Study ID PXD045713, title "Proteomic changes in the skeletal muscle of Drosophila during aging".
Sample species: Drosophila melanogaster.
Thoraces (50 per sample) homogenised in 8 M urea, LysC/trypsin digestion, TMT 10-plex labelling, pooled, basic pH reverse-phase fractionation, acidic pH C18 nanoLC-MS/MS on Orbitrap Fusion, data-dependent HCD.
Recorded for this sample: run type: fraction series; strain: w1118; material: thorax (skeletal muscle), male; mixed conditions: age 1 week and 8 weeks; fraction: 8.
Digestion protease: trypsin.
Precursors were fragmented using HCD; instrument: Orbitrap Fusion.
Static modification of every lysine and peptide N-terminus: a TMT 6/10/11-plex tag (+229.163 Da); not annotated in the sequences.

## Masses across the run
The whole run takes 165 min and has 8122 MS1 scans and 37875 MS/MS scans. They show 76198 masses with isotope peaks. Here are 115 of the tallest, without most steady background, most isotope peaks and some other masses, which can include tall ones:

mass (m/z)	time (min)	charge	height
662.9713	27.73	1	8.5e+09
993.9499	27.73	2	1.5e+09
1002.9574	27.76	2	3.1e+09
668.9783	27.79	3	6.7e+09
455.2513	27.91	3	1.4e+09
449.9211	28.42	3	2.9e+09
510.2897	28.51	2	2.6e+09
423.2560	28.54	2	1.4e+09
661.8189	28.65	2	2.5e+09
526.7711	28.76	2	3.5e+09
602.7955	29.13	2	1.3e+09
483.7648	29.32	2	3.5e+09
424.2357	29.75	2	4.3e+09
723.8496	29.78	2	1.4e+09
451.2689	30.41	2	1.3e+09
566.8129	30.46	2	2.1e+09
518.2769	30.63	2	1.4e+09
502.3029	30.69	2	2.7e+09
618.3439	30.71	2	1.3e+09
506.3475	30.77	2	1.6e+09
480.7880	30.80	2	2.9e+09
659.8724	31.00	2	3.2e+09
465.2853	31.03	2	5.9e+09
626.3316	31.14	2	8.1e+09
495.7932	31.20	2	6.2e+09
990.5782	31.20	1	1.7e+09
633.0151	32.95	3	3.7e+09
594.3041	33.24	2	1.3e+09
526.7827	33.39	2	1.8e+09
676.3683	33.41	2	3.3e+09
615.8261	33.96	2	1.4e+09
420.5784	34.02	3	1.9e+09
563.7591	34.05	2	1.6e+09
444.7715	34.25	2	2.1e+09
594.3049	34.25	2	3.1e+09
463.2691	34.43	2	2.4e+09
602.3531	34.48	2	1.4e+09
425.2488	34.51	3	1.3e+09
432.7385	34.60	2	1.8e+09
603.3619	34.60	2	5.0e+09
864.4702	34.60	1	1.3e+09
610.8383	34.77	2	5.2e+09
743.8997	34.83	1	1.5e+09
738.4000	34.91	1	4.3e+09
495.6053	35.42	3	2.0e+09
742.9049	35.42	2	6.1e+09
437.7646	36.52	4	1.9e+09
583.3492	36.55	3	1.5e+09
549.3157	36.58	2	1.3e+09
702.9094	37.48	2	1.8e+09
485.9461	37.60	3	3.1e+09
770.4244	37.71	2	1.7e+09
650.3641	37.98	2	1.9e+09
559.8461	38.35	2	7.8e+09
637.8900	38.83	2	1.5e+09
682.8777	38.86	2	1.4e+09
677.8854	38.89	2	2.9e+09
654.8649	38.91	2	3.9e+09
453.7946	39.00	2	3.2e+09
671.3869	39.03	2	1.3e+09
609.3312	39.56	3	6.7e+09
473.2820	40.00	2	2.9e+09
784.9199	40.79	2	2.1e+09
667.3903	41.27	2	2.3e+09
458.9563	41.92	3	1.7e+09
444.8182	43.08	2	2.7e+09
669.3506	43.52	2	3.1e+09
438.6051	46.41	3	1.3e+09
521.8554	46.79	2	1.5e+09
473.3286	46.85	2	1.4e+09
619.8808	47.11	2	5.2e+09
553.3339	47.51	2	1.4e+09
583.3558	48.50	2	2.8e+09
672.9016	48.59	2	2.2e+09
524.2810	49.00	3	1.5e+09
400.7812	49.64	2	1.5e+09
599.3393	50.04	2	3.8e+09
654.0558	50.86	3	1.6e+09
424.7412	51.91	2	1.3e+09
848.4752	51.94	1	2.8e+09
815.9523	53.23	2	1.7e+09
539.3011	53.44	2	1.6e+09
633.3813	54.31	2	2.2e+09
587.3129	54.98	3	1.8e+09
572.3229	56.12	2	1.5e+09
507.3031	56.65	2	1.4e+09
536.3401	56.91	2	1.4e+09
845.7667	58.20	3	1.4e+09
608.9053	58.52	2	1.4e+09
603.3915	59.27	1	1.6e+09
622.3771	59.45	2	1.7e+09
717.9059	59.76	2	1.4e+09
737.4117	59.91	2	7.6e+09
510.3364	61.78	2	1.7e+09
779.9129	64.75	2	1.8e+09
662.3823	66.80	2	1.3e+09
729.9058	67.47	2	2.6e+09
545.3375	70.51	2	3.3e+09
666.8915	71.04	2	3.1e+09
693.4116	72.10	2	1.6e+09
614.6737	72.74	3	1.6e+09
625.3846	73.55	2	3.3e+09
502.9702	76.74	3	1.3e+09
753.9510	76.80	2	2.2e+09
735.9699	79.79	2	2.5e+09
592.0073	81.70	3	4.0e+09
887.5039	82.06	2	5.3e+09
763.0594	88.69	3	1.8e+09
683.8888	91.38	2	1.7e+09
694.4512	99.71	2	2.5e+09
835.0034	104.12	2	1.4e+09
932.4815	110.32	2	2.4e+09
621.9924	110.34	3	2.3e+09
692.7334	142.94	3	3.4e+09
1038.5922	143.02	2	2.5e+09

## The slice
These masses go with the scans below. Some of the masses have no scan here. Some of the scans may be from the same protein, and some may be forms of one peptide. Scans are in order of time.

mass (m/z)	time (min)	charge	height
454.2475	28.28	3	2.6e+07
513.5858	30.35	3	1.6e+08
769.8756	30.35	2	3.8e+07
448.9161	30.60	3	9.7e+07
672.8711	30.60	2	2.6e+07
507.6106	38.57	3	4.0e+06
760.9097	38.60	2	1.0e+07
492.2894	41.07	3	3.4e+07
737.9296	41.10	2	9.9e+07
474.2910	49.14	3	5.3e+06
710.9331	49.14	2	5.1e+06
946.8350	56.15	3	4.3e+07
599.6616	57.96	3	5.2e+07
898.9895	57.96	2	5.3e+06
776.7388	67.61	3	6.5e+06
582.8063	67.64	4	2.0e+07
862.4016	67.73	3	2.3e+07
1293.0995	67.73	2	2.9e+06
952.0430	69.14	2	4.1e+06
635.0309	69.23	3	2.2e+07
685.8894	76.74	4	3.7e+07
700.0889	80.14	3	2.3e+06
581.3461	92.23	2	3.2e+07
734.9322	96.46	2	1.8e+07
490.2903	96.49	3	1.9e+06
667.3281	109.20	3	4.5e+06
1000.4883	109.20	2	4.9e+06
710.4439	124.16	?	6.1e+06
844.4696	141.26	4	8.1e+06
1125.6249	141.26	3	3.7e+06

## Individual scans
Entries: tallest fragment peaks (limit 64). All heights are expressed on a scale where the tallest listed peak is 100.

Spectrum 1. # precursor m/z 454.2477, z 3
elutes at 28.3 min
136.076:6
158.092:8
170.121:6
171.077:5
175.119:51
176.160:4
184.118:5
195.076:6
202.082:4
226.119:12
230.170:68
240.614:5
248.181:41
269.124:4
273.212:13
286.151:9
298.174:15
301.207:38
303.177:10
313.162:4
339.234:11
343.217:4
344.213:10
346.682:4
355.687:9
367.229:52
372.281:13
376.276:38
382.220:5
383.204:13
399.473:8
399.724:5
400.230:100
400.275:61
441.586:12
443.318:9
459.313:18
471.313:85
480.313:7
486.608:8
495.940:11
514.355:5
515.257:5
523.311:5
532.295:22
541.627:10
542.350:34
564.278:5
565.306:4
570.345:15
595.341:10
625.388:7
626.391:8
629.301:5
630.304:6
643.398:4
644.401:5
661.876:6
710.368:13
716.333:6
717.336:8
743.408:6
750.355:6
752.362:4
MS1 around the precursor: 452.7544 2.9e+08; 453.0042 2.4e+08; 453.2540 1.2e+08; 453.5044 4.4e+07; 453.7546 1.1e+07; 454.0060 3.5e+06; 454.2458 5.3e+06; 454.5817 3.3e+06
Identified fragments: y1 at 376.276 | y2 at 523.311 | b1 at 367.229 | b1 2+ at 184.118 | b2 at 480.313 | b3 at 595.341 | b3 2+ at 298.174 | b4 at 710.368 | b4 2+ at 355.687 | y2-CH4SO at 459.313 | b4-H2O 2+ at 346.682 | a1 at 339.234 | whole tag at 230.170
Peptide matches: {"HIDDQM(ox)K": 0.99}
Protein: dynamin GTPase (Drp1, Q8IHG0)

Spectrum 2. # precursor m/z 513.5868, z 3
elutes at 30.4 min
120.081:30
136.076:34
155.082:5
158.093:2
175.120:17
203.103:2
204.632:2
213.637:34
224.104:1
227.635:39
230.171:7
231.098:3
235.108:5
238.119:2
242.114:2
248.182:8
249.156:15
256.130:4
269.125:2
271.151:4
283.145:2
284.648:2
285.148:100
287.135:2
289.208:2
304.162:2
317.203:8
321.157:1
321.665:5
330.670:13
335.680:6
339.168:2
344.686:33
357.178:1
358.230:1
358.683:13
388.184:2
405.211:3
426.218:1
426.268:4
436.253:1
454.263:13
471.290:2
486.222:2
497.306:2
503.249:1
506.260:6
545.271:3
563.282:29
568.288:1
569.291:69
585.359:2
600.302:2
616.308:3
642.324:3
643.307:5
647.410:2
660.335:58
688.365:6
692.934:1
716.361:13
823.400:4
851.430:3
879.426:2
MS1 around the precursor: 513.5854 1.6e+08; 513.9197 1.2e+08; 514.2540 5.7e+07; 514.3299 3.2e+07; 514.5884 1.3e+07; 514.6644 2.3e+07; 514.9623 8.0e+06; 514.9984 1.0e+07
Identified fragments: y1 at 175.120 | y2 at 304.162 | y3 at 405.211 | y4 at 506.260 | y5 at 563.282 | y6 at 660.335 | y6 2+ at 330.670 | y7 at 823.400 | b1 at 317.203 | b2 at 454.263 | b2 2+ at 227.635 | b3 at 569.291 | b3 2+ at 285.148 | b4 at 716.361 | b4 2+ at 358.683 | b5 at 879.426 | y1-NH3 at 158.093 | y2-NH3 at 287.135 | y3-NH3 at 388.184 | y5-H2O at 545.271 | y6-H2O at 642.324 | y6-NH3 at 643.307 | y6-H2O 2+ at 321.665 | b2-H2O at 436.253 | a1 at 289.208 | a2 at 426.268 | a4 at 688.365 | a5 at 851.430 | internal PG at 155.082 | internal TT at 203.103 | internal TE at 231.098 | internal PGT-H2O at 238.119 | internal PGT at 256.130 | internal PGTT at 357.178 | internal PGTTE at 486.222 | Imm-F at 120.081 | Imm-Y at 136.076 | whole tag at 230.171
Peptide matches: {"SHDFYPGTTER": 0.99}
Protein: RNA-binding protein Pasilla (ps, A0A0B4KGY6)

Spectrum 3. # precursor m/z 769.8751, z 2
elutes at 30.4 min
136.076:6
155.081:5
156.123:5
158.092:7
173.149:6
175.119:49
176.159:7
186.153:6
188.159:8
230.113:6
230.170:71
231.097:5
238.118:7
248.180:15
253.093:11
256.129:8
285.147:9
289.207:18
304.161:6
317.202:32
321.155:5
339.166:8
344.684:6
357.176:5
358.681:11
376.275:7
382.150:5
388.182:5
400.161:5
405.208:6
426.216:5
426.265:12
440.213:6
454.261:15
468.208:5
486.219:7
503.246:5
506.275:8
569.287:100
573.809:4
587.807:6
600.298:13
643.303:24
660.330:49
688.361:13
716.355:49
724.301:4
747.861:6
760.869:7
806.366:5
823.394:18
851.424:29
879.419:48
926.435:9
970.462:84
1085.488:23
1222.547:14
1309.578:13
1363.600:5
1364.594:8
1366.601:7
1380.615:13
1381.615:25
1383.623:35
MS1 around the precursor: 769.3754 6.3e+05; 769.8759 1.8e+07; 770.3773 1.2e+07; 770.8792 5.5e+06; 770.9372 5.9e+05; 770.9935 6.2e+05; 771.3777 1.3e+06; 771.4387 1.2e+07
The same neutral mass as scan 2, at another charge and at about the same time. The peaks in common include that scan's b3, b4, b5, y1, y2, y3, y6 and y7.
Identified fragments: y1 at 175.119 | y2 at 304.161 | y3 at 405.208 | y6 at 660.330 | y7 at 823.394 | y8 at 970.462 | y9 at 1085.488 | y10 at 1222.547 | b1 at 317.202 | b2 at 454.261 | b3 at 569.287 | b4 at 716.355 | b5 at 879.419 | b5 2+ at 440.213 | y1-NH3 at 158.092 | y3-NH3 at 388.182 | y6-NH3 at 643.303 | y7-NH3 at 806.366 | a1 at 289.207 | a2 at 426.265 | a4 at 688.361 | a5 at 851.424 | p-H2O 2+ at 760.869 | internal PG at 155.081 | internal TE at 231.097 | internal PGT-H2O at 238.118 | internal HD at 253.093 | internal PGT at 256.129 | internal PGTT at 357.176 | internal HDF at 400.161 | internal PGTTE at 486.219 | Imm-Y at 136.076 | whole tag at 230.170
Peptide matches: {"SHDFYPGTTER": 0.99}
Protein: RNA-binding protein Pasilla (ps, A0A0B4KGY6)

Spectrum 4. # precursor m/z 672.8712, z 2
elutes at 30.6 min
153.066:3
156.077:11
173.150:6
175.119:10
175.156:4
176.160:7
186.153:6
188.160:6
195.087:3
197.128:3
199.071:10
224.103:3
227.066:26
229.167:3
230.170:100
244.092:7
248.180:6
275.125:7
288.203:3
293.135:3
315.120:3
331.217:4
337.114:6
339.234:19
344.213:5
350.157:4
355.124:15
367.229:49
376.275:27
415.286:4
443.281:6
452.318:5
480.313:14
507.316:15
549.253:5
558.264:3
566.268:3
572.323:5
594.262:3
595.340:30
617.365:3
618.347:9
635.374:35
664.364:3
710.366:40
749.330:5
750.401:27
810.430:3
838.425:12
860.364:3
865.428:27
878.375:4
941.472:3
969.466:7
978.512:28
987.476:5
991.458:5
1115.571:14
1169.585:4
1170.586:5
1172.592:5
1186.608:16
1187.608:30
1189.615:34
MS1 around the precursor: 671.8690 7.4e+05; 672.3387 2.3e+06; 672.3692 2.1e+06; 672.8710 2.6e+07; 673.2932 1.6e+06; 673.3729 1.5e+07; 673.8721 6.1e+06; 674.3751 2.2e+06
Compared with scan 1, the neutral mass is about 15.99 Da lighter. Recurring here: that scan's b1, b2, b3, b4 and y1. Moved by the same mass: that scan's y2 to 507.316.
Identified fragments: y1 at 376.275 | y2 at 507.316 | y3 at 635.374 | y4 at 750.401 | y5 at 865.428 | y6 at 978.512 | b1 at 367.229 | b2 at 480.313 | b3 at 595.340 | b4 at 710.366 | b5 at 838.425 | b6 at 969.466 | y3-H2O at 617.365 | y3-NH3 at 618.347 | a1 at 339.234 | a2 at 452.318 | a5 at 810.430 | a6 at 941.472 | p-NH3 2+ at 664.364 | internal DQ at 244.092 | whole tag at 230.170
Peptide matches: {"HIDDQMK": 0.99}
Protein: dynamin GTPase (Drp1, Q8IHG0)

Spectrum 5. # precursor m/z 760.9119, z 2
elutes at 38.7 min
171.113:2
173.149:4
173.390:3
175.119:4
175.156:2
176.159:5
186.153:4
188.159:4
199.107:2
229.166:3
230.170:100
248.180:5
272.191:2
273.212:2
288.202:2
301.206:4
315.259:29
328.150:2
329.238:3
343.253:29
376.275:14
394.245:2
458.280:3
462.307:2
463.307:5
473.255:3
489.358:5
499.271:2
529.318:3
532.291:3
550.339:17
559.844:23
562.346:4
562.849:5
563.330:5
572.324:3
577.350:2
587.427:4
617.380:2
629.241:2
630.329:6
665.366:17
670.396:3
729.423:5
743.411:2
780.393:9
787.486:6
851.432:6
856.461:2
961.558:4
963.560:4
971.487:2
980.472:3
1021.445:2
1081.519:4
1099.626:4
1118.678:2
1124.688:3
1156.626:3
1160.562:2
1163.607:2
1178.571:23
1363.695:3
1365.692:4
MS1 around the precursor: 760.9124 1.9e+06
Identified fragments: y1 at 376.275 | y2 at 463.307 | y3 at 550.339 | y4 at 665.366 | y5 at 780.393 | y6 at 851.432 | y7 at 980.472 | y8 at 1081.519 | y9 at 1178.571 | b1 at 343.253 | b4 at 670.396 | b6 at 856.461 | b7 at 971.487 | y9-H2O at 1160.562 | a1 at 315.259 | internal PTE at 328.150 | internal PTEADD at 629.241 | whole tag at 230.170
Peptide matches: {"IPTEADDSSK": 0.99}
Protein: Ubiquitin carboxyl-terminal hydrolase 7 (Usp7, Q9VYQ8)

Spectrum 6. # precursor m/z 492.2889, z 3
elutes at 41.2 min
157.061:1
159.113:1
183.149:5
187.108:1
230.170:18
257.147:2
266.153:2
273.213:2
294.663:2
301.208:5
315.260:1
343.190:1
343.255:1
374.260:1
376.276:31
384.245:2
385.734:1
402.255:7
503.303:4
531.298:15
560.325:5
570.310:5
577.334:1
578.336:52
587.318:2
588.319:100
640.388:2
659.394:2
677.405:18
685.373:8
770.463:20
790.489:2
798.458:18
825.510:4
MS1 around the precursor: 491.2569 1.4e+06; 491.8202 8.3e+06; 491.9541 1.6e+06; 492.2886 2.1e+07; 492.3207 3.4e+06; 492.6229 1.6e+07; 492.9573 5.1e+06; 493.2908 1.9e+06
Identified fragments: y1 at 376.276 | y3 at 578.336 | y4 at 677.405 | y5 at 790.489 | b1 at 301.208 | b2 at 402.255 | b3 at 531.298 | b4 at 588.319 | b5 at 685.373 | b6 at 798.458 | y3-H2O at 560.325 | y4-H2O at 659.394 | b2-H2O at 384.245 | b4-H2O at 570.310 | a1 at 273.213 | a2 at 374.260 | a3 at 503.303 | a6 at 770.463 | internal VS-CO at 159.113 | internal VS at 187.108 | whole tag at 230.170
Peptide matches: {"ATEGPIVSDK": 0.99}
Protein: Proteasome subunit beta (Prosbeta2, O17312)

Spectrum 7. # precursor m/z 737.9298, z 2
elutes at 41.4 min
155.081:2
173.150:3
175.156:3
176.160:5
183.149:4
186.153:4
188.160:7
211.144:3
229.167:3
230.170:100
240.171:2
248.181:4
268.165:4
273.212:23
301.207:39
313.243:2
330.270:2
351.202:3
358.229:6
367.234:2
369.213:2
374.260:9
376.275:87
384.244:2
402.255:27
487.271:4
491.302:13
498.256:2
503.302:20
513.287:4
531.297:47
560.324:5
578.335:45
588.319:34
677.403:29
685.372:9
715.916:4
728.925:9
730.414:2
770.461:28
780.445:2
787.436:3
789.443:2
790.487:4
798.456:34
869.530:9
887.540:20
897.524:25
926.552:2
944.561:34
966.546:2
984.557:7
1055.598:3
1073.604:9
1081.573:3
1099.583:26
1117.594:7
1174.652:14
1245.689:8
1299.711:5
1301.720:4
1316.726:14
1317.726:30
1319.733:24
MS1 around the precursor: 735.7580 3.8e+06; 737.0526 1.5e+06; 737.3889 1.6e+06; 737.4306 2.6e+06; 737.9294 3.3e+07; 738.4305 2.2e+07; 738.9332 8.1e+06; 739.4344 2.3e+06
The same neutral mass as scan 6, in a different charge state and at about the same time. Shared peaks include scan 6's b3, b4, b5, b6, y1, y3, y4 and y5.
Identified fragments: y1 at 376.275 | y2 at 491.302 | y3 at 578.335 | y4 at 677.403 | y5 at 790.487 | y6 at 887.540 | y7 at 944.561 | y8 at 1073.604 | y9 at 1174.652 | b1 at 301.207 | b2 at 402.255 | b3 at 531.297 | b4 at 588.319 | b5 at 685.372 | b6 at 798.456 | b7 at 897.524 | b8 at 984.557 | b9 at 1099.583 | y3-H2O at 560.324 | y6-H2O at 869.530 | y7-H2O at 926.552 | y8-H2O at 1055.598 | b2-H2O at 384.244 | b3-H2O at 513.287 | b6-H2O at 780.445 | b8-H2O at 966.546 | b9-H2O at 1081.573 | a1 at 273.212 | a2 at 374.260 | a3 at 503.302 | a6 at 770.461 | p-H2O 2+ at 728.925 | internal GP at 155.081 | internal PI-CO at 183.149 | internal PI at 211.144 | internal GPI at 268.165 | internal GPIV at 367.234 | whole tag at 230.170
Peptide matches: {"ATEGPIVSDK": 0.99}
Protein: Proteasome subunit beta (Prosbeta2, O17312)

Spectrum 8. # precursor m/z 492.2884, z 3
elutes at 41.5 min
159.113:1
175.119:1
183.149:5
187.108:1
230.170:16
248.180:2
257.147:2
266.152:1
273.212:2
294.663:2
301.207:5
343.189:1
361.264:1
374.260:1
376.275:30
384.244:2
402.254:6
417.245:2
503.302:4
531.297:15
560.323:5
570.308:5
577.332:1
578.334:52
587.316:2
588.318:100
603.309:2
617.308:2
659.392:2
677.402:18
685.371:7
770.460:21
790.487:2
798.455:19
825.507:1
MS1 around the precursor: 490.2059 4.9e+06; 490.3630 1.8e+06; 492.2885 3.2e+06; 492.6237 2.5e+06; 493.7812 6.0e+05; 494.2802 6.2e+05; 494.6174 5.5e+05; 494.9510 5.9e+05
Same precursor as scan 6 and at about the same time. Recurring here: that scan's b3, b4, b5, b6, y1, y3, y4 and y5.
Identified fragments: y1 at 376.275 | y3 at 578.334 | y4 at 677.402 | y5 at 790.487 | b1 at 301.207 | b2 at 402.254 | b3 at 531.297 | b4 at 588.318 | b5 at 685.371 | b6 at 798.455 | y3-H2O at 560.323 | y4-H2O at 659.392 | b2-H2O at 384.244 | b4-H2O at 570.308 | a1 at 273.212 | a2 at 374.260 | a3 at 503.302 | a6 at 770.460 | internal VS-CO at 159.113 | internal VS at 187.108 | whole tag at 230.170
Peptide matches: {"ATEGPIVSDK": 0.99}
Protein: Proteasome subunit beta (Prosbeta2, O17312)

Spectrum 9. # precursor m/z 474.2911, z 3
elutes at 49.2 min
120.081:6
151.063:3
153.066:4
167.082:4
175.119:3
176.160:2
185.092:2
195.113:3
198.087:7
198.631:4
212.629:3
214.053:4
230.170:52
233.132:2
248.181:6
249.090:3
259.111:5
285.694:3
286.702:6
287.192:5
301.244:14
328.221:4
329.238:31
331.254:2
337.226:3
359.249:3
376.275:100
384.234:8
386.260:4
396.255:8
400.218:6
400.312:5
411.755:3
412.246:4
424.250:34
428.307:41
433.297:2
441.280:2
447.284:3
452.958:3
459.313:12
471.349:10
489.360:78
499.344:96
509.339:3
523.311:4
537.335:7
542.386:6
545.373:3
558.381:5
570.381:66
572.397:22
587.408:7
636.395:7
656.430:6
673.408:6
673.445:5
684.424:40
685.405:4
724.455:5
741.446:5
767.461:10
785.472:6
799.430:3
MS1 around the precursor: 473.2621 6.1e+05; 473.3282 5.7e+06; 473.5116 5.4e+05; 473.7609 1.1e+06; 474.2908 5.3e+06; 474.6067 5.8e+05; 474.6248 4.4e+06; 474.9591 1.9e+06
Identified fragments: y1 at 376.275 | y2 at 489.360 | y3 at 636.395 | b1 at 329.238 | b2 at 428.307 | b3 at 499.344 | b4 at 570.381 | b5 at 684.424 | b6 at 785.472 | y1-NH3 at 359.249 | y3-CH4SO at 572.397 | y4-CH4SO at 673.445 | b6-H2O at 767.461 | a1 at 301.244 | a2 at 400.312 | a3 at 471.349 | a4 at 542.386 | a5 at 656.430 | p-CH4SO 3+ at 452.958 | internal TM(ox) at 249.090 | whole tag at 230.170
Peptide matches: {"VVAANTM(ox)LK": 0.99}
Protein: Proteasome subunit beta (Prosbeta2, O17312)

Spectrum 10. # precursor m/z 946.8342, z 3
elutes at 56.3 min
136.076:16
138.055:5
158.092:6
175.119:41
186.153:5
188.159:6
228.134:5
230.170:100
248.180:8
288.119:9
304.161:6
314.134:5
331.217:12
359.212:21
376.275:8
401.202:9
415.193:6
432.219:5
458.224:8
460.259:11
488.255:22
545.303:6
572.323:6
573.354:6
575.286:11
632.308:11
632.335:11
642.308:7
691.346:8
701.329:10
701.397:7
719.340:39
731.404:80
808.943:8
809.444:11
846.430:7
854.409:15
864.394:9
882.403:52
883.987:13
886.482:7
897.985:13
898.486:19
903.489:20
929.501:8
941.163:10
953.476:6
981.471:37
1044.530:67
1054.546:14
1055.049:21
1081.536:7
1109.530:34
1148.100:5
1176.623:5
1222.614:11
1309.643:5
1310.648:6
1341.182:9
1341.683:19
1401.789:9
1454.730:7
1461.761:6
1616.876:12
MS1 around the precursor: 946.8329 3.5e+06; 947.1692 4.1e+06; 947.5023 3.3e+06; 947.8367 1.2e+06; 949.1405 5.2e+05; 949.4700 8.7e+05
Identified fragments: y1 at 175.119 | y2 at 304.161 | y3 at 432.219 | y4 at 545.303 | y5 at 632.335 | y6 at 731.404 | y7 at 846.430 | y9 at 1044.530 | y10 at 1401.789 | y10 2+ at 701.397 | y12 at 1616.876 | y12 2+ at 808.943 | b1 at 359.212 | b2 at 488.255 | b3 at 575.286 | b4 at 632.308 | b5 at 719.340 | b6 at 882.403 | b7 at 981.471 | b8 at 1109.530 | b9 at 1222.614 | b10 at 1309.643 | b12 2+ at 897.985 | b15 2+ at 1054.546 | y1-NH3 at 158.092 | y3-NH3 at 415.193 | b5-H2O at 701.329 | b6-H2O at 864.394 | a1 at 331.217 | a2 at 460.259 | a5 at 691.346 | a6 at 854.409 | a7 at 953.476 | a8 at 1081.536 | p-NH3 3+ at 941.163 | internal VQ at 228.134 | internal PTD at 314.134 | internal SLQE at 458.224 | internal SQK at 573.354 | Imm-Y at 136.076 | whole tag at 230.170 | y12 2+ 13C at 809.444 | b12 2+ 13C at 898.486 | b15 2+ 13C at 1055.049 | b10 13C at 1310.648
Peptide matches: {"EESGSYVQISQKPTDVSLQER": 0.99}
Protein: RNA-binding protein Pasilla (ps, A0A0B4KGY6)

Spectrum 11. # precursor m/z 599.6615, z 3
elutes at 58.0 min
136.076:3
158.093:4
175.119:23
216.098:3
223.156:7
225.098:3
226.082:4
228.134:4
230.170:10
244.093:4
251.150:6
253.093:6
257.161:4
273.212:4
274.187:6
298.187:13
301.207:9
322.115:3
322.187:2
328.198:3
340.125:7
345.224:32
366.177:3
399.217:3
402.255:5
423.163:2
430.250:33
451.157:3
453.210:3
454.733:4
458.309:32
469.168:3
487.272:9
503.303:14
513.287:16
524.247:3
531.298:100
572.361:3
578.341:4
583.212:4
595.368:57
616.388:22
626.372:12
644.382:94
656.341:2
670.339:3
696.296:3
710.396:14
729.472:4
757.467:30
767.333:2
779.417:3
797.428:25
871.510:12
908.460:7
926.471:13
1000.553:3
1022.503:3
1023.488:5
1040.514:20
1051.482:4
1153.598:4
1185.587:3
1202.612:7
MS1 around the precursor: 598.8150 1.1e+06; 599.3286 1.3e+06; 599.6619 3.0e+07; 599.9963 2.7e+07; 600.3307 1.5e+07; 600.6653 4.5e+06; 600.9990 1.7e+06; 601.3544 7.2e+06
Identified fragments: y1 at 175.119 | y2 at 274.187 | y3 at 345.224 | y4 at 458.309 | y5 at 595.368 | y5 2+ at 298.187 | y6 at 710.396 | y7 at 797.428 | y7 2+ at 399.217 | y8 at 926.471 | y9 at 1040.514 | y10 at 1153.598 | b1 at 301.207 | b2 at 430.250 | b3 at 531.298 | b4 at 644.382 | b5 at 757.467 | b6 at 871.510 | b7 at 1000.553 | b9 at 1202.612 | b10 2+ at 670.339 | y1-NH3 at 158.093 | y2-NH3 at 257.161 | y3-NH3 at 328.198 | y5-NH3 at 578.341 | y7-H2O at 779.417 | y8-H2O at 908.460 | y8-H2O 2+ at 454.733 | y9-H2O at 1022.503 | y9-NH3 at 1023.488 | b3-H2O at 513.287 | b4-H2O at 626.372 | b9-NH3 at 1185.587 | a1 at 273.212 | a2 at 402.255 | a3 at 503.303 | a4 at 616.388 | a5 at 729.472 | internal NE-CO at 216.098 | internal HI-CO at 223.156 | internal DH-CO at 225.098 | internal NE-H2O at 226.082 | internal LN at 228.134 | internal NE at 244.093 | internal HI at 251.150 | internal DH at 253.093 | internal SDH-H2O at 322.115 | internal HIA at 322.187 | internal SDH at 340.125 | internal DHI at 366.177 | internal SDHI at 453.210 | internal ESDH at 469.168 | whole tag at 230.170
Peptide matches: {"AETLLNESDHIAVR": 0.99}
Protein: dynamin GTPase (Drp1, Q8IHG0)

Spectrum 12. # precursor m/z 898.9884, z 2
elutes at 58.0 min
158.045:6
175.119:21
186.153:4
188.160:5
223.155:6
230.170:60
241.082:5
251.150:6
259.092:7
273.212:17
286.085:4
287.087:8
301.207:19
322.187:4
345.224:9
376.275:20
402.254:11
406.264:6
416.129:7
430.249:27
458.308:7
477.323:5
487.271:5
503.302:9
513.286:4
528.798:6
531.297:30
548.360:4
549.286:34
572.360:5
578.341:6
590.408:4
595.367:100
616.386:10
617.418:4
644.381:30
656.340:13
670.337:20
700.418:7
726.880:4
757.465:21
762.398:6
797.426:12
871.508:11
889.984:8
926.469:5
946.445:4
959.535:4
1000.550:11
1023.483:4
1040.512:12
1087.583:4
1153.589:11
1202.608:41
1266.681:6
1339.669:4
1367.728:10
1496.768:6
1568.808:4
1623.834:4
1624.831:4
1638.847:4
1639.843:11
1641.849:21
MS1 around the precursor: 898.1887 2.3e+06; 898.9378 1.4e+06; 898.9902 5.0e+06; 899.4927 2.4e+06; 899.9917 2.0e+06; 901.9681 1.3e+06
The same neutral mass as scan 11, at another charge and at about the same time. Shared peaks include scan 11's y1, y3, y4, y5, y7, y8, y9 and y10.
Identified fragments: y1 at 175.119 | y3 at 345.224 | y4 at 458.308 | y5 at 595.367 | y7 at 797.426 | y8 at 926.469 | y9 at 1040.512 | y10 at 1153.589 | y11 at 1266.681 | y12 at 1367.728 | y13 at 1496.768 | b1 at 301.207 | b2 at 430.249 | b3 at 531.297 | b4 at 644.381 | b5 at 757.465 | b6 at 871.508 | b7 at 1000.550 | b8 at 1087.583 | b9 at 1202.608 | b10 at 1339.669 | b10 2+ at 670.337 | b11 2+ at 726.880 | b12 2+ at 762.398 | y5-NH3 at 578.341 | y9-NH3 at 1023.483 | b3-H2O at 513.286 | a1 at 273.212 | a2 at 402.254 | a3 at 503.302 | a4 at 616.386 | p-H2O 2+ at 889.984 | internal HI-CO at 223.155 | internal HI at 251.150 | internal HIA at 322.187 | whole tag at 230.170
Peptide matches: {"AETLLNESDHIAVR": 0.99}
Protein: dynamin GTPase (Drp1, Q8IHG0)

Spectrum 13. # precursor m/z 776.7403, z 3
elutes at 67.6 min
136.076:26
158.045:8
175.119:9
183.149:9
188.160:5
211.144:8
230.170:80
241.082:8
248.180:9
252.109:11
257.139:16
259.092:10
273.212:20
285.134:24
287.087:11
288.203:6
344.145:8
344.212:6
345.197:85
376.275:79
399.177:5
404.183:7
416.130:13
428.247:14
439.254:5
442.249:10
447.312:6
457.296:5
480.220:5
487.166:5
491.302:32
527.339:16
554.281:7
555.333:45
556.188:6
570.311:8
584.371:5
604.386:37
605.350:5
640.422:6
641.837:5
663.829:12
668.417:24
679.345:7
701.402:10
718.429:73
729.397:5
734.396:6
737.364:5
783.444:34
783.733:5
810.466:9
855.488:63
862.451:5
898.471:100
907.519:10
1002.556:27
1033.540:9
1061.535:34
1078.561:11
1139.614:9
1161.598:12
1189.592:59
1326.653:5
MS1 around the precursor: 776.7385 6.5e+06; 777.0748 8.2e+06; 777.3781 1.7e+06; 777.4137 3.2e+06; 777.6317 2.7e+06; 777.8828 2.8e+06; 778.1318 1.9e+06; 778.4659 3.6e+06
Identified fragments: y1 at 376.275 | y2 at 491.302 | y3 at 604.386 | y4 at 718.429 | y5 at 855.488 | y5 2+ at 428.247 | y6 at 1002.556 | y7 at 1139.614 | y7 2+ at 570.311 | b1 at 345.197 | b2 at 442.249 | b3 at 555.333 | b4 at 668.417 | b5 at 783.444 | b6 at 898.471 | b7 at 1061.535 | b8 at 1189.592 | b9 at 1326.653 | b9 2+ at 663.829 | b10 2+ at 737.364 | y4-NH3 at 701.402 | a3 at 527.339 | a4 at 640.422 | a7 at 1033.540 | a8 at 1161.598 | internal PI-CO at 183.149 | internal PI at 211.144 | internal HN at 252.109 | internal HF-CO at 257.139 | internal HF at 285.134 | internal IDD at 344.145 | internal FHN at 399.177 | internal PIID at 439.254 | internal HNLD at 480.220 | internal PIIDD at 554.281 | Imm-Y at 136.076 | whole tag at 230.170
Peptide matches: {"DPIIDDYQHFHNLDK": 0.99}
Protein: Myosin heavy chain 95F (jar, Q01989)

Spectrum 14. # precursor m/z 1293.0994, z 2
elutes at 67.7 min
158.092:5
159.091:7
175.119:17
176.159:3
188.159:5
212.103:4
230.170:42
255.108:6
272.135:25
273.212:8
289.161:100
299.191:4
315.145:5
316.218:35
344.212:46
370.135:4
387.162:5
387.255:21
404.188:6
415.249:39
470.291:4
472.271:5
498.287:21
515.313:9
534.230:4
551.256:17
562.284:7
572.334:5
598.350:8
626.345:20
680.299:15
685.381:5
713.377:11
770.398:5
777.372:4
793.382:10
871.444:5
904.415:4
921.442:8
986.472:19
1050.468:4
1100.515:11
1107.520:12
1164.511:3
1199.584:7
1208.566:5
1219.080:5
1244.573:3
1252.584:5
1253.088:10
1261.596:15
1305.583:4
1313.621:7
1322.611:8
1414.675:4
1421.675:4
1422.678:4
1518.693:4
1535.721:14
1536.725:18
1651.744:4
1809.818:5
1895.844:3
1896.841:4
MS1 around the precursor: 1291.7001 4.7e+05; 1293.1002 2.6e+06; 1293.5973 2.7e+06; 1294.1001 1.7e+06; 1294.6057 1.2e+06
Identified fragments: y1 at 175.119 | y2 at 289.161 | y3 at 404.188 | y4 at 551.256 | y5 at 680.299 | y6 at 793.382 | y7 at 921.442 | y8 at 1107.520 | y9 at 1208.566 | y10 at 1322.611 | y11 at 1421.675 | y12 at 1535.721 | y16 at 1895.844 | b1 at 344.212 | b2 at 415.249 | b3 at 562.284 | b5 at 777.372 | b8 at 1050.468 | b9 at 1164.511 | y1-NH3 at 158.092 | y2-NH3 at 272.135 | y3-NH3 at 387.162 | y4-NH3 at 534.230 | y7-NH3 at 904.415 | y10-NH3 at 1305.583 | y12-NH3 at 1518.693 | b3-CH4SO at 498.287 | b4-CH4SO at 626.345 | b5-CH4SO at 713.377 | b6-CH4SO at 770.398 | b7-CH4SO at 871.444 | b8-CH4SO at 986.472 | b9-CH4SO at 1100.515 | b10-CH4SO at 1199.584 | b11-CH4SO at 1313.621 | b12-CH4SO at 1414.675 | a1 at 316.218 | a2 at 387.255 | internal WQ at 315.145 | Imm-W at 159.091 | whole tag at 230.170 | y11 13C at 1422.678 | y12 13C at 1536.725 | y16 13C at 1896.841
Peptide matches: {"NAM(ox)QSGTDNVNTWQIEFDNR": 0.99}
Protein: NADH dehydrogenase [ubiquinone] iron-sulfur protein 4, mitochondrial (ND-18, Q9VWI0)

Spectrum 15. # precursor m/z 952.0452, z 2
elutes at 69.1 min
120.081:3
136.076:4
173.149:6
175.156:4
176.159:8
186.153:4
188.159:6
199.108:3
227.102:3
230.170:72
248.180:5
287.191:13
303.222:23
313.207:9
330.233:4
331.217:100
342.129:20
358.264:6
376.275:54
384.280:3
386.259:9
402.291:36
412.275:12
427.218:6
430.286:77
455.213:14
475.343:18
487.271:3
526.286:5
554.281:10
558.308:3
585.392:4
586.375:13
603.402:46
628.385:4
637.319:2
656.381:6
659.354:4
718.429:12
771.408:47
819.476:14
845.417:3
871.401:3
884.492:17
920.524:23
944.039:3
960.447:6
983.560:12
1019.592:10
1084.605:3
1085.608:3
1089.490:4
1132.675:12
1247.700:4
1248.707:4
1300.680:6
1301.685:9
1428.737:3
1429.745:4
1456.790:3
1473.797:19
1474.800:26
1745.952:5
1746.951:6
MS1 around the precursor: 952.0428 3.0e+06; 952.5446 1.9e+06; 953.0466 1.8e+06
Identified fragments: y1 at 376.275 | y2 at 475.343 | y3 at 603.402 | y4 at 718.429 | y5 at 819.476 | y6 at 920.524 | y7 at 1019.592 | y8 at 1132.675 | y9 at 1247.700 | y11 at 1473.797 | b1 at 331.217 | b2 at 430.286 | b4 at 656.381 | b5 at 771.408 | b6 at 884.492 | b7 at 983.560 | b8 at 1084.605 | b10 at 1300.680 | b11 at 1428.737 | y1-H2O at 358.264 | y3-H2O at 585.392 | y3-NH3 at 586.375 | b2-H2O at 412.275 | a1 at 303.222 | a2 at 402.291 | a4 at 628.385 | internal PE-CO at 199.108 | internal PE at 227.102 | internal PED at 342.129 | internal PEDL at 455.213 | internal PEDLV at 554.281 | whole tag at 230.170 | b8 13C at 1085.608 | y9 13C at 1248.707 | b10 13C at 1301.685 | b11 13C at 1429.745 | y11 13C at 1474.800
Peptide matches: {"TVPEDLVTTDQVK": 0.99}
Protein: Pre-mRNA-processing factor 19 (Prp19, Q7KLW9)

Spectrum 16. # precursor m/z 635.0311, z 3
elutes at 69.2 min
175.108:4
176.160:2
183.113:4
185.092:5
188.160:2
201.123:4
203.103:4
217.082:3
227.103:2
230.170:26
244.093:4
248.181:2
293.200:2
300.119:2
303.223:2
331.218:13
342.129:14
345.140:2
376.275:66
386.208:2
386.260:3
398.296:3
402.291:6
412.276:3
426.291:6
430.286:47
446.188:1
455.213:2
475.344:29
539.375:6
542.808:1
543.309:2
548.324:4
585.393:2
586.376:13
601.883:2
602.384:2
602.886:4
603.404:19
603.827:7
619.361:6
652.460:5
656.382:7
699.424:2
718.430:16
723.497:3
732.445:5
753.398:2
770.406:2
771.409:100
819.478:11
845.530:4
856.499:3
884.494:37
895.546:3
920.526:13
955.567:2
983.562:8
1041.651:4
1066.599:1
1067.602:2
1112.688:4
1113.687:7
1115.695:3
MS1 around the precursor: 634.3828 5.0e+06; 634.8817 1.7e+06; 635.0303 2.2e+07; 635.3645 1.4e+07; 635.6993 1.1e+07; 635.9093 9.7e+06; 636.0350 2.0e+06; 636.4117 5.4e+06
Same neutral mass as scan 15, in a different charge state and at about the same time. The peaks in common include that scan's b6, b7, y1, y2, y3, y4, y5 and y6.
Identified fragments: y1 at 376.275 | y2 at 475.344 | y3 at 603.404 | y4 at 718.430 | y5 at 819.478 | y6 at 920.526 | b1 at 331.218 | b2 at 430.286 | b4 at 656.382 | b5 at 771.409 | b6 at 884.494 | b7 at 983.562 | y3-H2O at 585.393 | y3-NH3 at 586.376 | b2-H2O at 412.276 | b5-H2O at 753.398 | b8-H2O at 1066.599 | a1 at 303.223 | a2 at 402.291 | a6 at 856.499 | a7 at 955.567 | internal TT-CO at 175.108 | internal VT-H2O at 183.113 | internal TT-H2O at 185.092 | internal VT at 201.123 | internal TT at 203.103 | internal TD at 217.082 | internal PE at 227.103 | internal DQ at 244.093 | internal PED at 342.129 | internal TDQ at 345.140 | internal TTDQ at 446.188 | internal PEDL at 455.213 | whole tag at 230.170 | b8-H2O 13C at 1067.602
Peptide matches: {"TVPEDLVTTDQVK": 0.99}
Protein: Pre-mRNA-processing factor 19 (Prp19, Q7KLW9)

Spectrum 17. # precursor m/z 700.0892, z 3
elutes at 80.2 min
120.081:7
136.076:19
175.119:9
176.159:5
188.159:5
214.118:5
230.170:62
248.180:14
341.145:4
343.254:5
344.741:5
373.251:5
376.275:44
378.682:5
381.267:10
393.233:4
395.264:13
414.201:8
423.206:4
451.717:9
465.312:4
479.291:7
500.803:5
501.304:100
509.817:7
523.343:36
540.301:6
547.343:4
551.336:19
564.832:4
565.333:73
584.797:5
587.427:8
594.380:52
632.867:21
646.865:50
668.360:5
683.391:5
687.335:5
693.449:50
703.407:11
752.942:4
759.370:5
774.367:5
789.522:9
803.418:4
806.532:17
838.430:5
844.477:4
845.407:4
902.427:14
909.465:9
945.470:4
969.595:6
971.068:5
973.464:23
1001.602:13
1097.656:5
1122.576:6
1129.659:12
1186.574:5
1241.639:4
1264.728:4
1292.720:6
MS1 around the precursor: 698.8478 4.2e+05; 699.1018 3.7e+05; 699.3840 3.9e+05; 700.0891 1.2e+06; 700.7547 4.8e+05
Identified fragments: y1 at 376.275 | y2 at 523.343 | y3 at 594.380 | y4 at 693.449 | y5 at 806.532 | y6 at 969.595 | y7 at 1097.656 | b1 at 587.427 | b2 2+ at 344.741 | b3 at 789.522 | b3 2+ at 395.264 | b5 at 1001.602 | b5 2+ at 501.304 | b6 at 1129.659 | b6 2+ at 565.333 | b7 at 1292.720 | b7 2+ at 646.865 | b8 2+ at 703.407 | b9 2+ at 752.942 | a7 at 1264.728 | internal PDQ at 341.145 | Imm-F at 120.081 | Imm-Y at 136.076 | whole tag at 230.170
Peptide matches: {"KTTPDQYIVAFK": 0.99}
Protein: Xanthine dehydrogenase (ry, P10351)

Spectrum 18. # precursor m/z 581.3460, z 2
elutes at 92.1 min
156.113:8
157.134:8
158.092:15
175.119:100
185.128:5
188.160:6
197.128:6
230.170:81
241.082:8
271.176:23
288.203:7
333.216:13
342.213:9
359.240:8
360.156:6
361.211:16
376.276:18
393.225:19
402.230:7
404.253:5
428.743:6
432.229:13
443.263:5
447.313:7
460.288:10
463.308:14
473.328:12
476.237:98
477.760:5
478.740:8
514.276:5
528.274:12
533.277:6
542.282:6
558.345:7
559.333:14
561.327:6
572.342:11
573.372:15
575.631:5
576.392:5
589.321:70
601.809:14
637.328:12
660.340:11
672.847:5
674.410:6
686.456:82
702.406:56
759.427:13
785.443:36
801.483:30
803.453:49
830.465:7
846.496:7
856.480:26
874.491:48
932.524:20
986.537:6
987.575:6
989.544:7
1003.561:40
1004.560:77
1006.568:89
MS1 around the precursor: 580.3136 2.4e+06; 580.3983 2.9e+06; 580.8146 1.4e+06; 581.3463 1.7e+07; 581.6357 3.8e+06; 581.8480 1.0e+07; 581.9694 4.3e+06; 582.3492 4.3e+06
Identified fragments: y1 at 175.119 | y2 at 288.203 | y3 at 359.240 | y4 at 460.288 | y5 at 573.372 | y6 at 686.456 | y7 at 801.483 | b1 at 361.211 | b2 at 476.237 | b3 at 589.321 | b4 at 702.406 | b5 at 803.453 | b6 at 874.491 | b7 at 987.575 | y1-NH3 at 158.092 | y2-NH3 at 271.176 | y3-NH3 at 342.213 | y4-NH3 at 443.263 | b5-H2O at 785.443 | b6-H2O at 856.480 | a1 at 333.216 | a3 at 561.327 | a4 at 674.410 | a6 at 846.496 | p-H2O 2+ at 572.342 | internal AI-CO at 157.134 | internal AI at 185.128 | whole tag at 230.170
Peptide matches: {"MDILTAIR": 0.99}
Protein: dynamin GTPase (Drp1, Q8IHG0)

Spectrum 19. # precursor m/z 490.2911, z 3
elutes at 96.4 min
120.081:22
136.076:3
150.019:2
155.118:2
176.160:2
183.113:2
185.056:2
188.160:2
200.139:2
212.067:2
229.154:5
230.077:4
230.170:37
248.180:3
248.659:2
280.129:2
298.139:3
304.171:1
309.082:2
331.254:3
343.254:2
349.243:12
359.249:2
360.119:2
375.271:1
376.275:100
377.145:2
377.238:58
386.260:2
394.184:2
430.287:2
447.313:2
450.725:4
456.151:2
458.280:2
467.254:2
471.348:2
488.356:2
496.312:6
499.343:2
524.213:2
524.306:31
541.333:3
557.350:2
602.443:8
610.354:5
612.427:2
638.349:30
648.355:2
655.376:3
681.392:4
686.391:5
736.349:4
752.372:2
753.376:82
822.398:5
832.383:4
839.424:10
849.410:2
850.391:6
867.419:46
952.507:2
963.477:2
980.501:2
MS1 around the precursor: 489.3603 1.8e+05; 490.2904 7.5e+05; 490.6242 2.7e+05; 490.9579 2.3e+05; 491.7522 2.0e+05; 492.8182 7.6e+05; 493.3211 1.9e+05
Identified fragments: y1 at 376.275 | y3 at 602.443 | b1 at 377.238 | b2 at 524.306 | b3 at 638.349 | b4 at 753.376 | b5 at 867.419 | b6 at 980.501 | y1-NH3 at 359.249 | y2-H2O at 471.348 | b4-NH3 at 736.349 | b5-H2O at 849.410 | b5-NH3 at 850.391 | b6-NH3 at 963.477 | a1 at 349.243 | a2 at 496.312 | a3 at 610.354 | a5 at 839.424 | a6 at 952.507 | internal ND at 230.077 | internal FND at 377.145 | Imm-F at 120.081 | whole tag at 230.170
Peptide matches: {"FFNDNILK": 0.99}
Protein: Myosin heavy chain 95F (jar, Q01989)

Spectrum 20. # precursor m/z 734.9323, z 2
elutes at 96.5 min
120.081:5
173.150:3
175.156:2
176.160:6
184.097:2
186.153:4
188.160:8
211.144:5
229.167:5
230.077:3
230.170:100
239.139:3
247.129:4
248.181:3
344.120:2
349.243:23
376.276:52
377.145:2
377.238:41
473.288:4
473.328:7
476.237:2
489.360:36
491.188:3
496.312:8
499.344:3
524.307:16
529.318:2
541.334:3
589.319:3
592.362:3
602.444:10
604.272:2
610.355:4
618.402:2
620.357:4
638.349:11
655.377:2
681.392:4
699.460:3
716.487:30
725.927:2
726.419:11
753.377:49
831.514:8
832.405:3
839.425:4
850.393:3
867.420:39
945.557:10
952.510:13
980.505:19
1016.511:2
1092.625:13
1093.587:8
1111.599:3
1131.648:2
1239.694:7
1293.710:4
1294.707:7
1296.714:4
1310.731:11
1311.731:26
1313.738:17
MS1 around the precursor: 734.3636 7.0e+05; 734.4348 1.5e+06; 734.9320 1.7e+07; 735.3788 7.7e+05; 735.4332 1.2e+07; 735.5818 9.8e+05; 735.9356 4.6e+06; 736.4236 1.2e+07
Same neutral mass as scan 19, at another charge and at about the same time. The peaks in common include scan 19's b1, b2, b3, b4, b5, b6, y1 and y3.
Identified fragments: y1 at 376.276 | y2 at 489.360 | y3 at 602.444 | y4 at 716.487 | y5 at 831.514 | y6 at 945.557 | y7 at 1092.625 | b1 at 377.238 | b2 at 524.307 | b3 at 638.349 | b4 at 753.377 | b5 at 867.420 | b6 at 980.505 | b7 at 1093.587 | y4-NH3 at 699.460 | b5-NH3 at 850.393 | a1 at 349.243 | a2 at 496.312 | a3 at 610.355 | a5 at 839.425 | a6 at 952.510 | p-H2O 2+ at 725.927 | p-NH3 2+ at 726.419 | internal ND at 230.077 | internal NDN at 344.120 | internal FND at 377.145 | internal FNDN at 491.188 | Imm-F at 120.081 | whole tag at 230.170
Peptide matches: {"FFNDNILK": 0.99}
Protein: Myosin heavy chain 95F (jar, Q01989)

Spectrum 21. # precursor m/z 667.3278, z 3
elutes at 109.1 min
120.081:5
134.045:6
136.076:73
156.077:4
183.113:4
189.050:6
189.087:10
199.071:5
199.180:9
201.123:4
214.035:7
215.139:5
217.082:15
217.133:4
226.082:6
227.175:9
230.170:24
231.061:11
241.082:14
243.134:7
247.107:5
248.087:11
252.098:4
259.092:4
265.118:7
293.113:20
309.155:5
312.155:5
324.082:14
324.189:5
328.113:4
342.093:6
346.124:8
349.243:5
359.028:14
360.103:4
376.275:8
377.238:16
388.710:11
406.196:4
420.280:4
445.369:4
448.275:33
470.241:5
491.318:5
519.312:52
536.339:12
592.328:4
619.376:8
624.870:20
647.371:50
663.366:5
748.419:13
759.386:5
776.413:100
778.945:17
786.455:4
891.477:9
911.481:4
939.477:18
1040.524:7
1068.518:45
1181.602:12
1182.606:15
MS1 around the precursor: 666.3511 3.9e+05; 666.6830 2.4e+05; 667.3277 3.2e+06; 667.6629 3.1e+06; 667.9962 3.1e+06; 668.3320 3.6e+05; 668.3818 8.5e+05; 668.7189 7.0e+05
Identified fragments: y1 at 134.045 | y2 at 248.087 | b1 at 377.238 | b2 at 448.275 | b3 at 519.312 | b4 at 647.371 | b5 at 776.413 | b6 at 939.477 | b7 at 1068.518 | b8 at 1181.602 | y2-NH3 at 231.061 | y3-NH3 at 360.103 | b5-NH3 at 759.386 | a1 at 349.243 | a2 at 420.280 | a3 at 491.318 | a4 at 619.376 | a5 at 748.419 | a6 at 911.481 | a7 at 1040.524 | internal IS-H2O at 183.113 | internal SE-CO at 189.087 | internal SE-H2O at 199.071 | internal LL-CO at 199.180 | internal IS at 201.123 | internal EL-CO at 215.139 | internal SE at 217.082 | internal LL at 227.175 | internal EE-H2O at 241.082 | internal EL at 243.134 | internal EE at 259.092 | internal EY-CO at 265.118 | internal EY at 293.113 | internal SEE-H2O at 328.113 | internal SEE at 346.124 | internal YEL at 406.196 | Imm-F at 120.081 | Imm-Y at 136.076 | whole tag at 230.170 | b8 13C at 1182.606
Peptide matches: {"FAAQEYELLISEEND": 0.99}
Protein: MIP22305p (PR72, Q9I7J1)

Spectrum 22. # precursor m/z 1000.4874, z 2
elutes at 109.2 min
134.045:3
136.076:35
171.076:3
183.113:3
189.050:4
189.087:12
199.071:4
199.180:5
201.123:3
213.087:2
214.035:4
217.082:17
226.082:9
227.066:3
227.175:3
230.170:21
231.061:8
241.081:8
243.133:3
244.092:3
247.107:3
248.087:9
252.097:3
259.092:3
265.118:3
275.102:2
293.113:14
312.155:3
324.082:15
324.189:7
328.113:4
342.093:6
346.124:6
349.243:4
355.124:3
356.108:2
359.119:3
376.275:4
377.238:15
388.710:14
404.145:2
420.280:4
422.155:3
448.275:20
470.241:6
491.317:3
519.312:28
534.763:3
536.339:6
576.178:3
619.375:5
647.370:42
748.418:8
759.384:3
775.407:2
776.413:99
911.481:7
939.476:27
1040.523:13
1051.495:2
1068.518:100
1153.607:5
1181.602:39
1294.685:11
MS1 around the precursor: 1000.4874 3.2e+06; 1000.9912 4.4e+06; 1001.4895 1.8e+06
The same neutral mass as scan 21, in a different charge state and at about the same time. Shared peaks include scan 21's b3, b4, b5, b6, b7, b8, y1 and y2.
Identified fragments: y1 at 134.045 | y2 at 248.087 | b1 at 377.238 | b2 at 448.275 | b3 at 519.312 | b4 at 647.370 | b5 at 776.413 | b6 at 939.476 | b7 at 1068.518 | b8 at 1181.602 | b9 at 1294.685 | y2-NH3 at 231.061 | y3-H2O at 359.119 | y5-NH3 at 576.178 | b5-NH3 at 759.384 | b7-NH3 at 1051.495 | a1 at 349.243 | a2 at 420.280 | a3 at 491.317 | a4 at 619.375 | a5 at 748.418 | a6 at 911.481 | a7 at 1040.523 | a8 at 1153.607 | internal IS-H2O at 183.113 | internal SE-CO at 189.087 | internal SE-H2O at 199.071 | internal LL-CO at 199.180 | internal IS at 201.123 | internal SE at 217.082 | internal EN-H2O at 226.082 | internal LL at 227.175 | internal EE-H2O at 241.081 | internal EL at 243.133 | internal EN at 244.092 | internal EE at 259.092 | internal EY-CO at 265.118 | internal EY-H2O at 275.102 | internal EY at 293.113 | internal SEE-H2O at 328.113 | internal SEE at 346.124 | internal EYE-H2O at 404.145 | internal EYE at 422.155 | Imm-Y at 136.076 | whole tag at 230.170
Peptide matches: {"FAAQEYELLISEEND": 0.99}
Protein: MIP22305p (PR72, Q9I7J1)

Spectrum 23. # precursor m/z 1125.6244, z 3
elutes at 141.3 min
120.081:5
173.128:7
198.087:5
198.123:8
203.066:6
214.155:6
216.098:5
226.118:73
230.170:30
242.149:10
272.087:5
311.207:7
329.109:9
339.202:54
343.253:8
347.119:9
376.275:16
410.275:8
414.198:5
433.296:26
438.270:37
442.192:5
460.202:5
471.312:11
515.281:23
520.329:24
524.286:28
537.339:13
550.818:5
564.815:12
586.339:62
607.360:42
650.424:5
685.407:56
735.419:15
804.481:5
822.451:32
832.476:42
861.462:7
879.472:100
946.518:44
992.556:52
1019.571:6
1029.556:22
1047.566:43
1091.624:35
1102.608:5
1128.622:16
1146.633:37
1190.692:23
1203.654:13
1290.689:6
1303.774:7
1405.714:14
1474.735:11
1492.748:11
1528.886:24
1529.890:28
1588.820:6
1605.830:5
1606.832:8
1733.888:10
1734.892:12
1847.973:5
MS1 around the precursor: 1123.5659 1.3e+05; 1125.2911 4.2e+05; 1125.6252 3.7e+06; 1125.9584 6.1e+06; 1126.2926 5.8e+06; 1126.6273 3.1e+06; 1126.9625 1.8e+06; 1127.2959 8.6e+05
Identified fragments: y1 at 376.275 | y2 at 433.296 | y3 at 520.329 | y4 at 607.360 | y5 at 735.419 | y6 at 822.451 | y7 at 879.472 | y8 at 992.556 | y9 at 1091.624 | y10 at 1190.692 | y11 at 1303.774 | y13 at 1528.886 | b1 at 343.253 | b2 at 471.312 | b3 at 586.339 | b4 at 685.407 | b5 at 832.476 | b6 at 946.518 | b7 at 1047.566 | b8 at 1146.633 | b9 at 1203.654 | b10 at 1290.689 | b11 at 1405.714 | b12 at 1492.748 | b13 at 1605.830 | b14 at 1733.888 | y7-H2O at 861.462 | b7-H2O at 1029.556 | b8-H2O at 1128.622 | b12-H2O at 1474.735 | a5 at 804.481 | a7 at 1019.571 | internal NT-H2O at 198.087 | internal PQ-CO at 198.123 | internal SD at 203.066 | internal IQ-CO at 214.155 | internal NT at 216.098 | internal PQ at 226.118 | internal IQ at 242.149 | internal QLP at 339.202 | internal GSDS at 347.119 | internal PQIV at 438.270 | internal PQIVV at 537.339 | internal PQIVVL at 650.424 | Imm-F at 120.081 | whole tag at 230.170 | y13 13C at 1529.890 | b13 13C at 1606.832 | b14 13C at 1734.892
Peptide matches: {"LQDVFNTVGSDSIQLPQIVVLGSQSSGK": 0.99}
Protein: dynamin GTPase (Drp1, Q8IHG0)

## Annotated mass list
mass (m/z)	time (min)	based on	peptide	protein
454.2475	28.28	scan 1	HIDDQM(ox)K	Drp1
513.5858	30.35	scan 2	SHDFYPGTTER	ps
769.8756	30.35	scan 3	SHDFYPGTTER	ps
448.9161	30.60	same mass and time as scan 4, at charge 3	HIDDQMK	Drp1
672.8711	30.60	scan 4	HIDDQMK	Drp1
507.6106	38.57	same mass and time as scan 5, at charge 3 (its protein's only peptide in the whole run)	IPTEADDSSK	Usp7 (rests on one peptide)
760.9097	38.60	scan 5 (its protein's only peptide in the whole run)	IPTEADDSSK	Usp7 (rests on one peptide)
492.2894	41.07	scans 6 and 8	ATEGPIVSDK	Prosbeta2
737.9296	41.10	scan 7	ATEGPIVSDK	Prosbeta2
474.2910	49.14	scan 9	VVAANTM(ox)LK	Prosbeta2
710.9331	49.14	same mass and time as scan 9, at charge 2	VVAANTM(ox)LK	Prosbeta2
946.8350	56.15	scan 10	EESGSYVQISQKPTDVSLQER	ps
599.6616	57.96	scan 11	AETLLNESDHIAVR	Drp1
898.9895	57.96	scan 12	AETLLNESDHIAVR	Drp1
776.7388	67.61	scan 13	DPIIDDYQHFHNLDK	jar
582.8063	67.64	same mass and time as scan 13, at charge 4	DPIIDDYQHFHNLDK	jar
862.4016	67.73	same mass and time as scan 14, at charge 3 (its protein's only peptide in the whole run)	NAM(ox)QSGTDNVNTWQIEFDNR	ND-18 (rests on one peptide)
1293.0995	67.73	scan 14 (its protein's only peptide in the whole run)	NAM(ox)QSGTDNVNTWQIEFDNR	ND-18 (rests on one peptide)
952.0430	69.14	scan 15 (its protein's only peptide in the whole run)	TVPEDLVTTDQVK	Prp19 (rests on one peptide)
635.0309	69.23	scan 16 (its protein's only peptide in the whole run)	TVPEDLVTTDQVK	Prp19 (rests on one peptide)
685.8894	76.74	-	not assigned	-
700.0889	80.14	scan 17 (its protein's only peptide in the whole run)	KTTPDQYIVAFK	ry (rests on one peptide)
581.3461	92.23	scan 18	MDILTAIR	Drp1
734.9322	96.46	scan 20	FFNDNILK	jar
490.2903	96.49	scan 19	FFNDNILK	jar
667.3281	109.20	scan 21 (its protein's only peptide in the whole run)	FAAQEYELLISEEND	PR72 (rests on one peptide)
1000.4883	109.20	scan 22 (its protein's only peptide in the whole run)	FAAQEYELLISEEND	PR72 (rests on one peptide)
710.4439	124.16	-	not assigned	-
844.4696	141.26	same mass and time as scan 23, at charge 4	LQDVFNTVGSDSIQLPQIVVLGSQSSGK	Drp1
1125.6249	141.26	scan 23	LQDVFNTVGSDSIQLPQIVVLGSQSSGK	Drp1

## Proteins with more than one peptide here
- Scans 1, 4, 11, 12, 18 and 23: 4 peptides of dynamin GTPase (Drp1, Q8IHG0). These scans cover residues 11-38, 256-262, 389-396 and 695-708 of its 735 residues.
- Scans 2, 3 and 10: 2 peptides of RNA-binding protein Pasilla (ps, A0A0B4KGY6). These scans cover residues 312-322 and 394-414 of its 780 residues.
- Scans 6, 7, 8 and 9: 2 peptides of Proteasome subunit beta (Prosbeta2, O17312). These scans cover residues 59-68 and 115-123 of its 272 residues.
- Scans 13, 19 and 20: 2 peptides of Myosin heavy chain 95F (jar, Q01989). These scans cover residues 307-321 and 483-490 of its 1253 residues.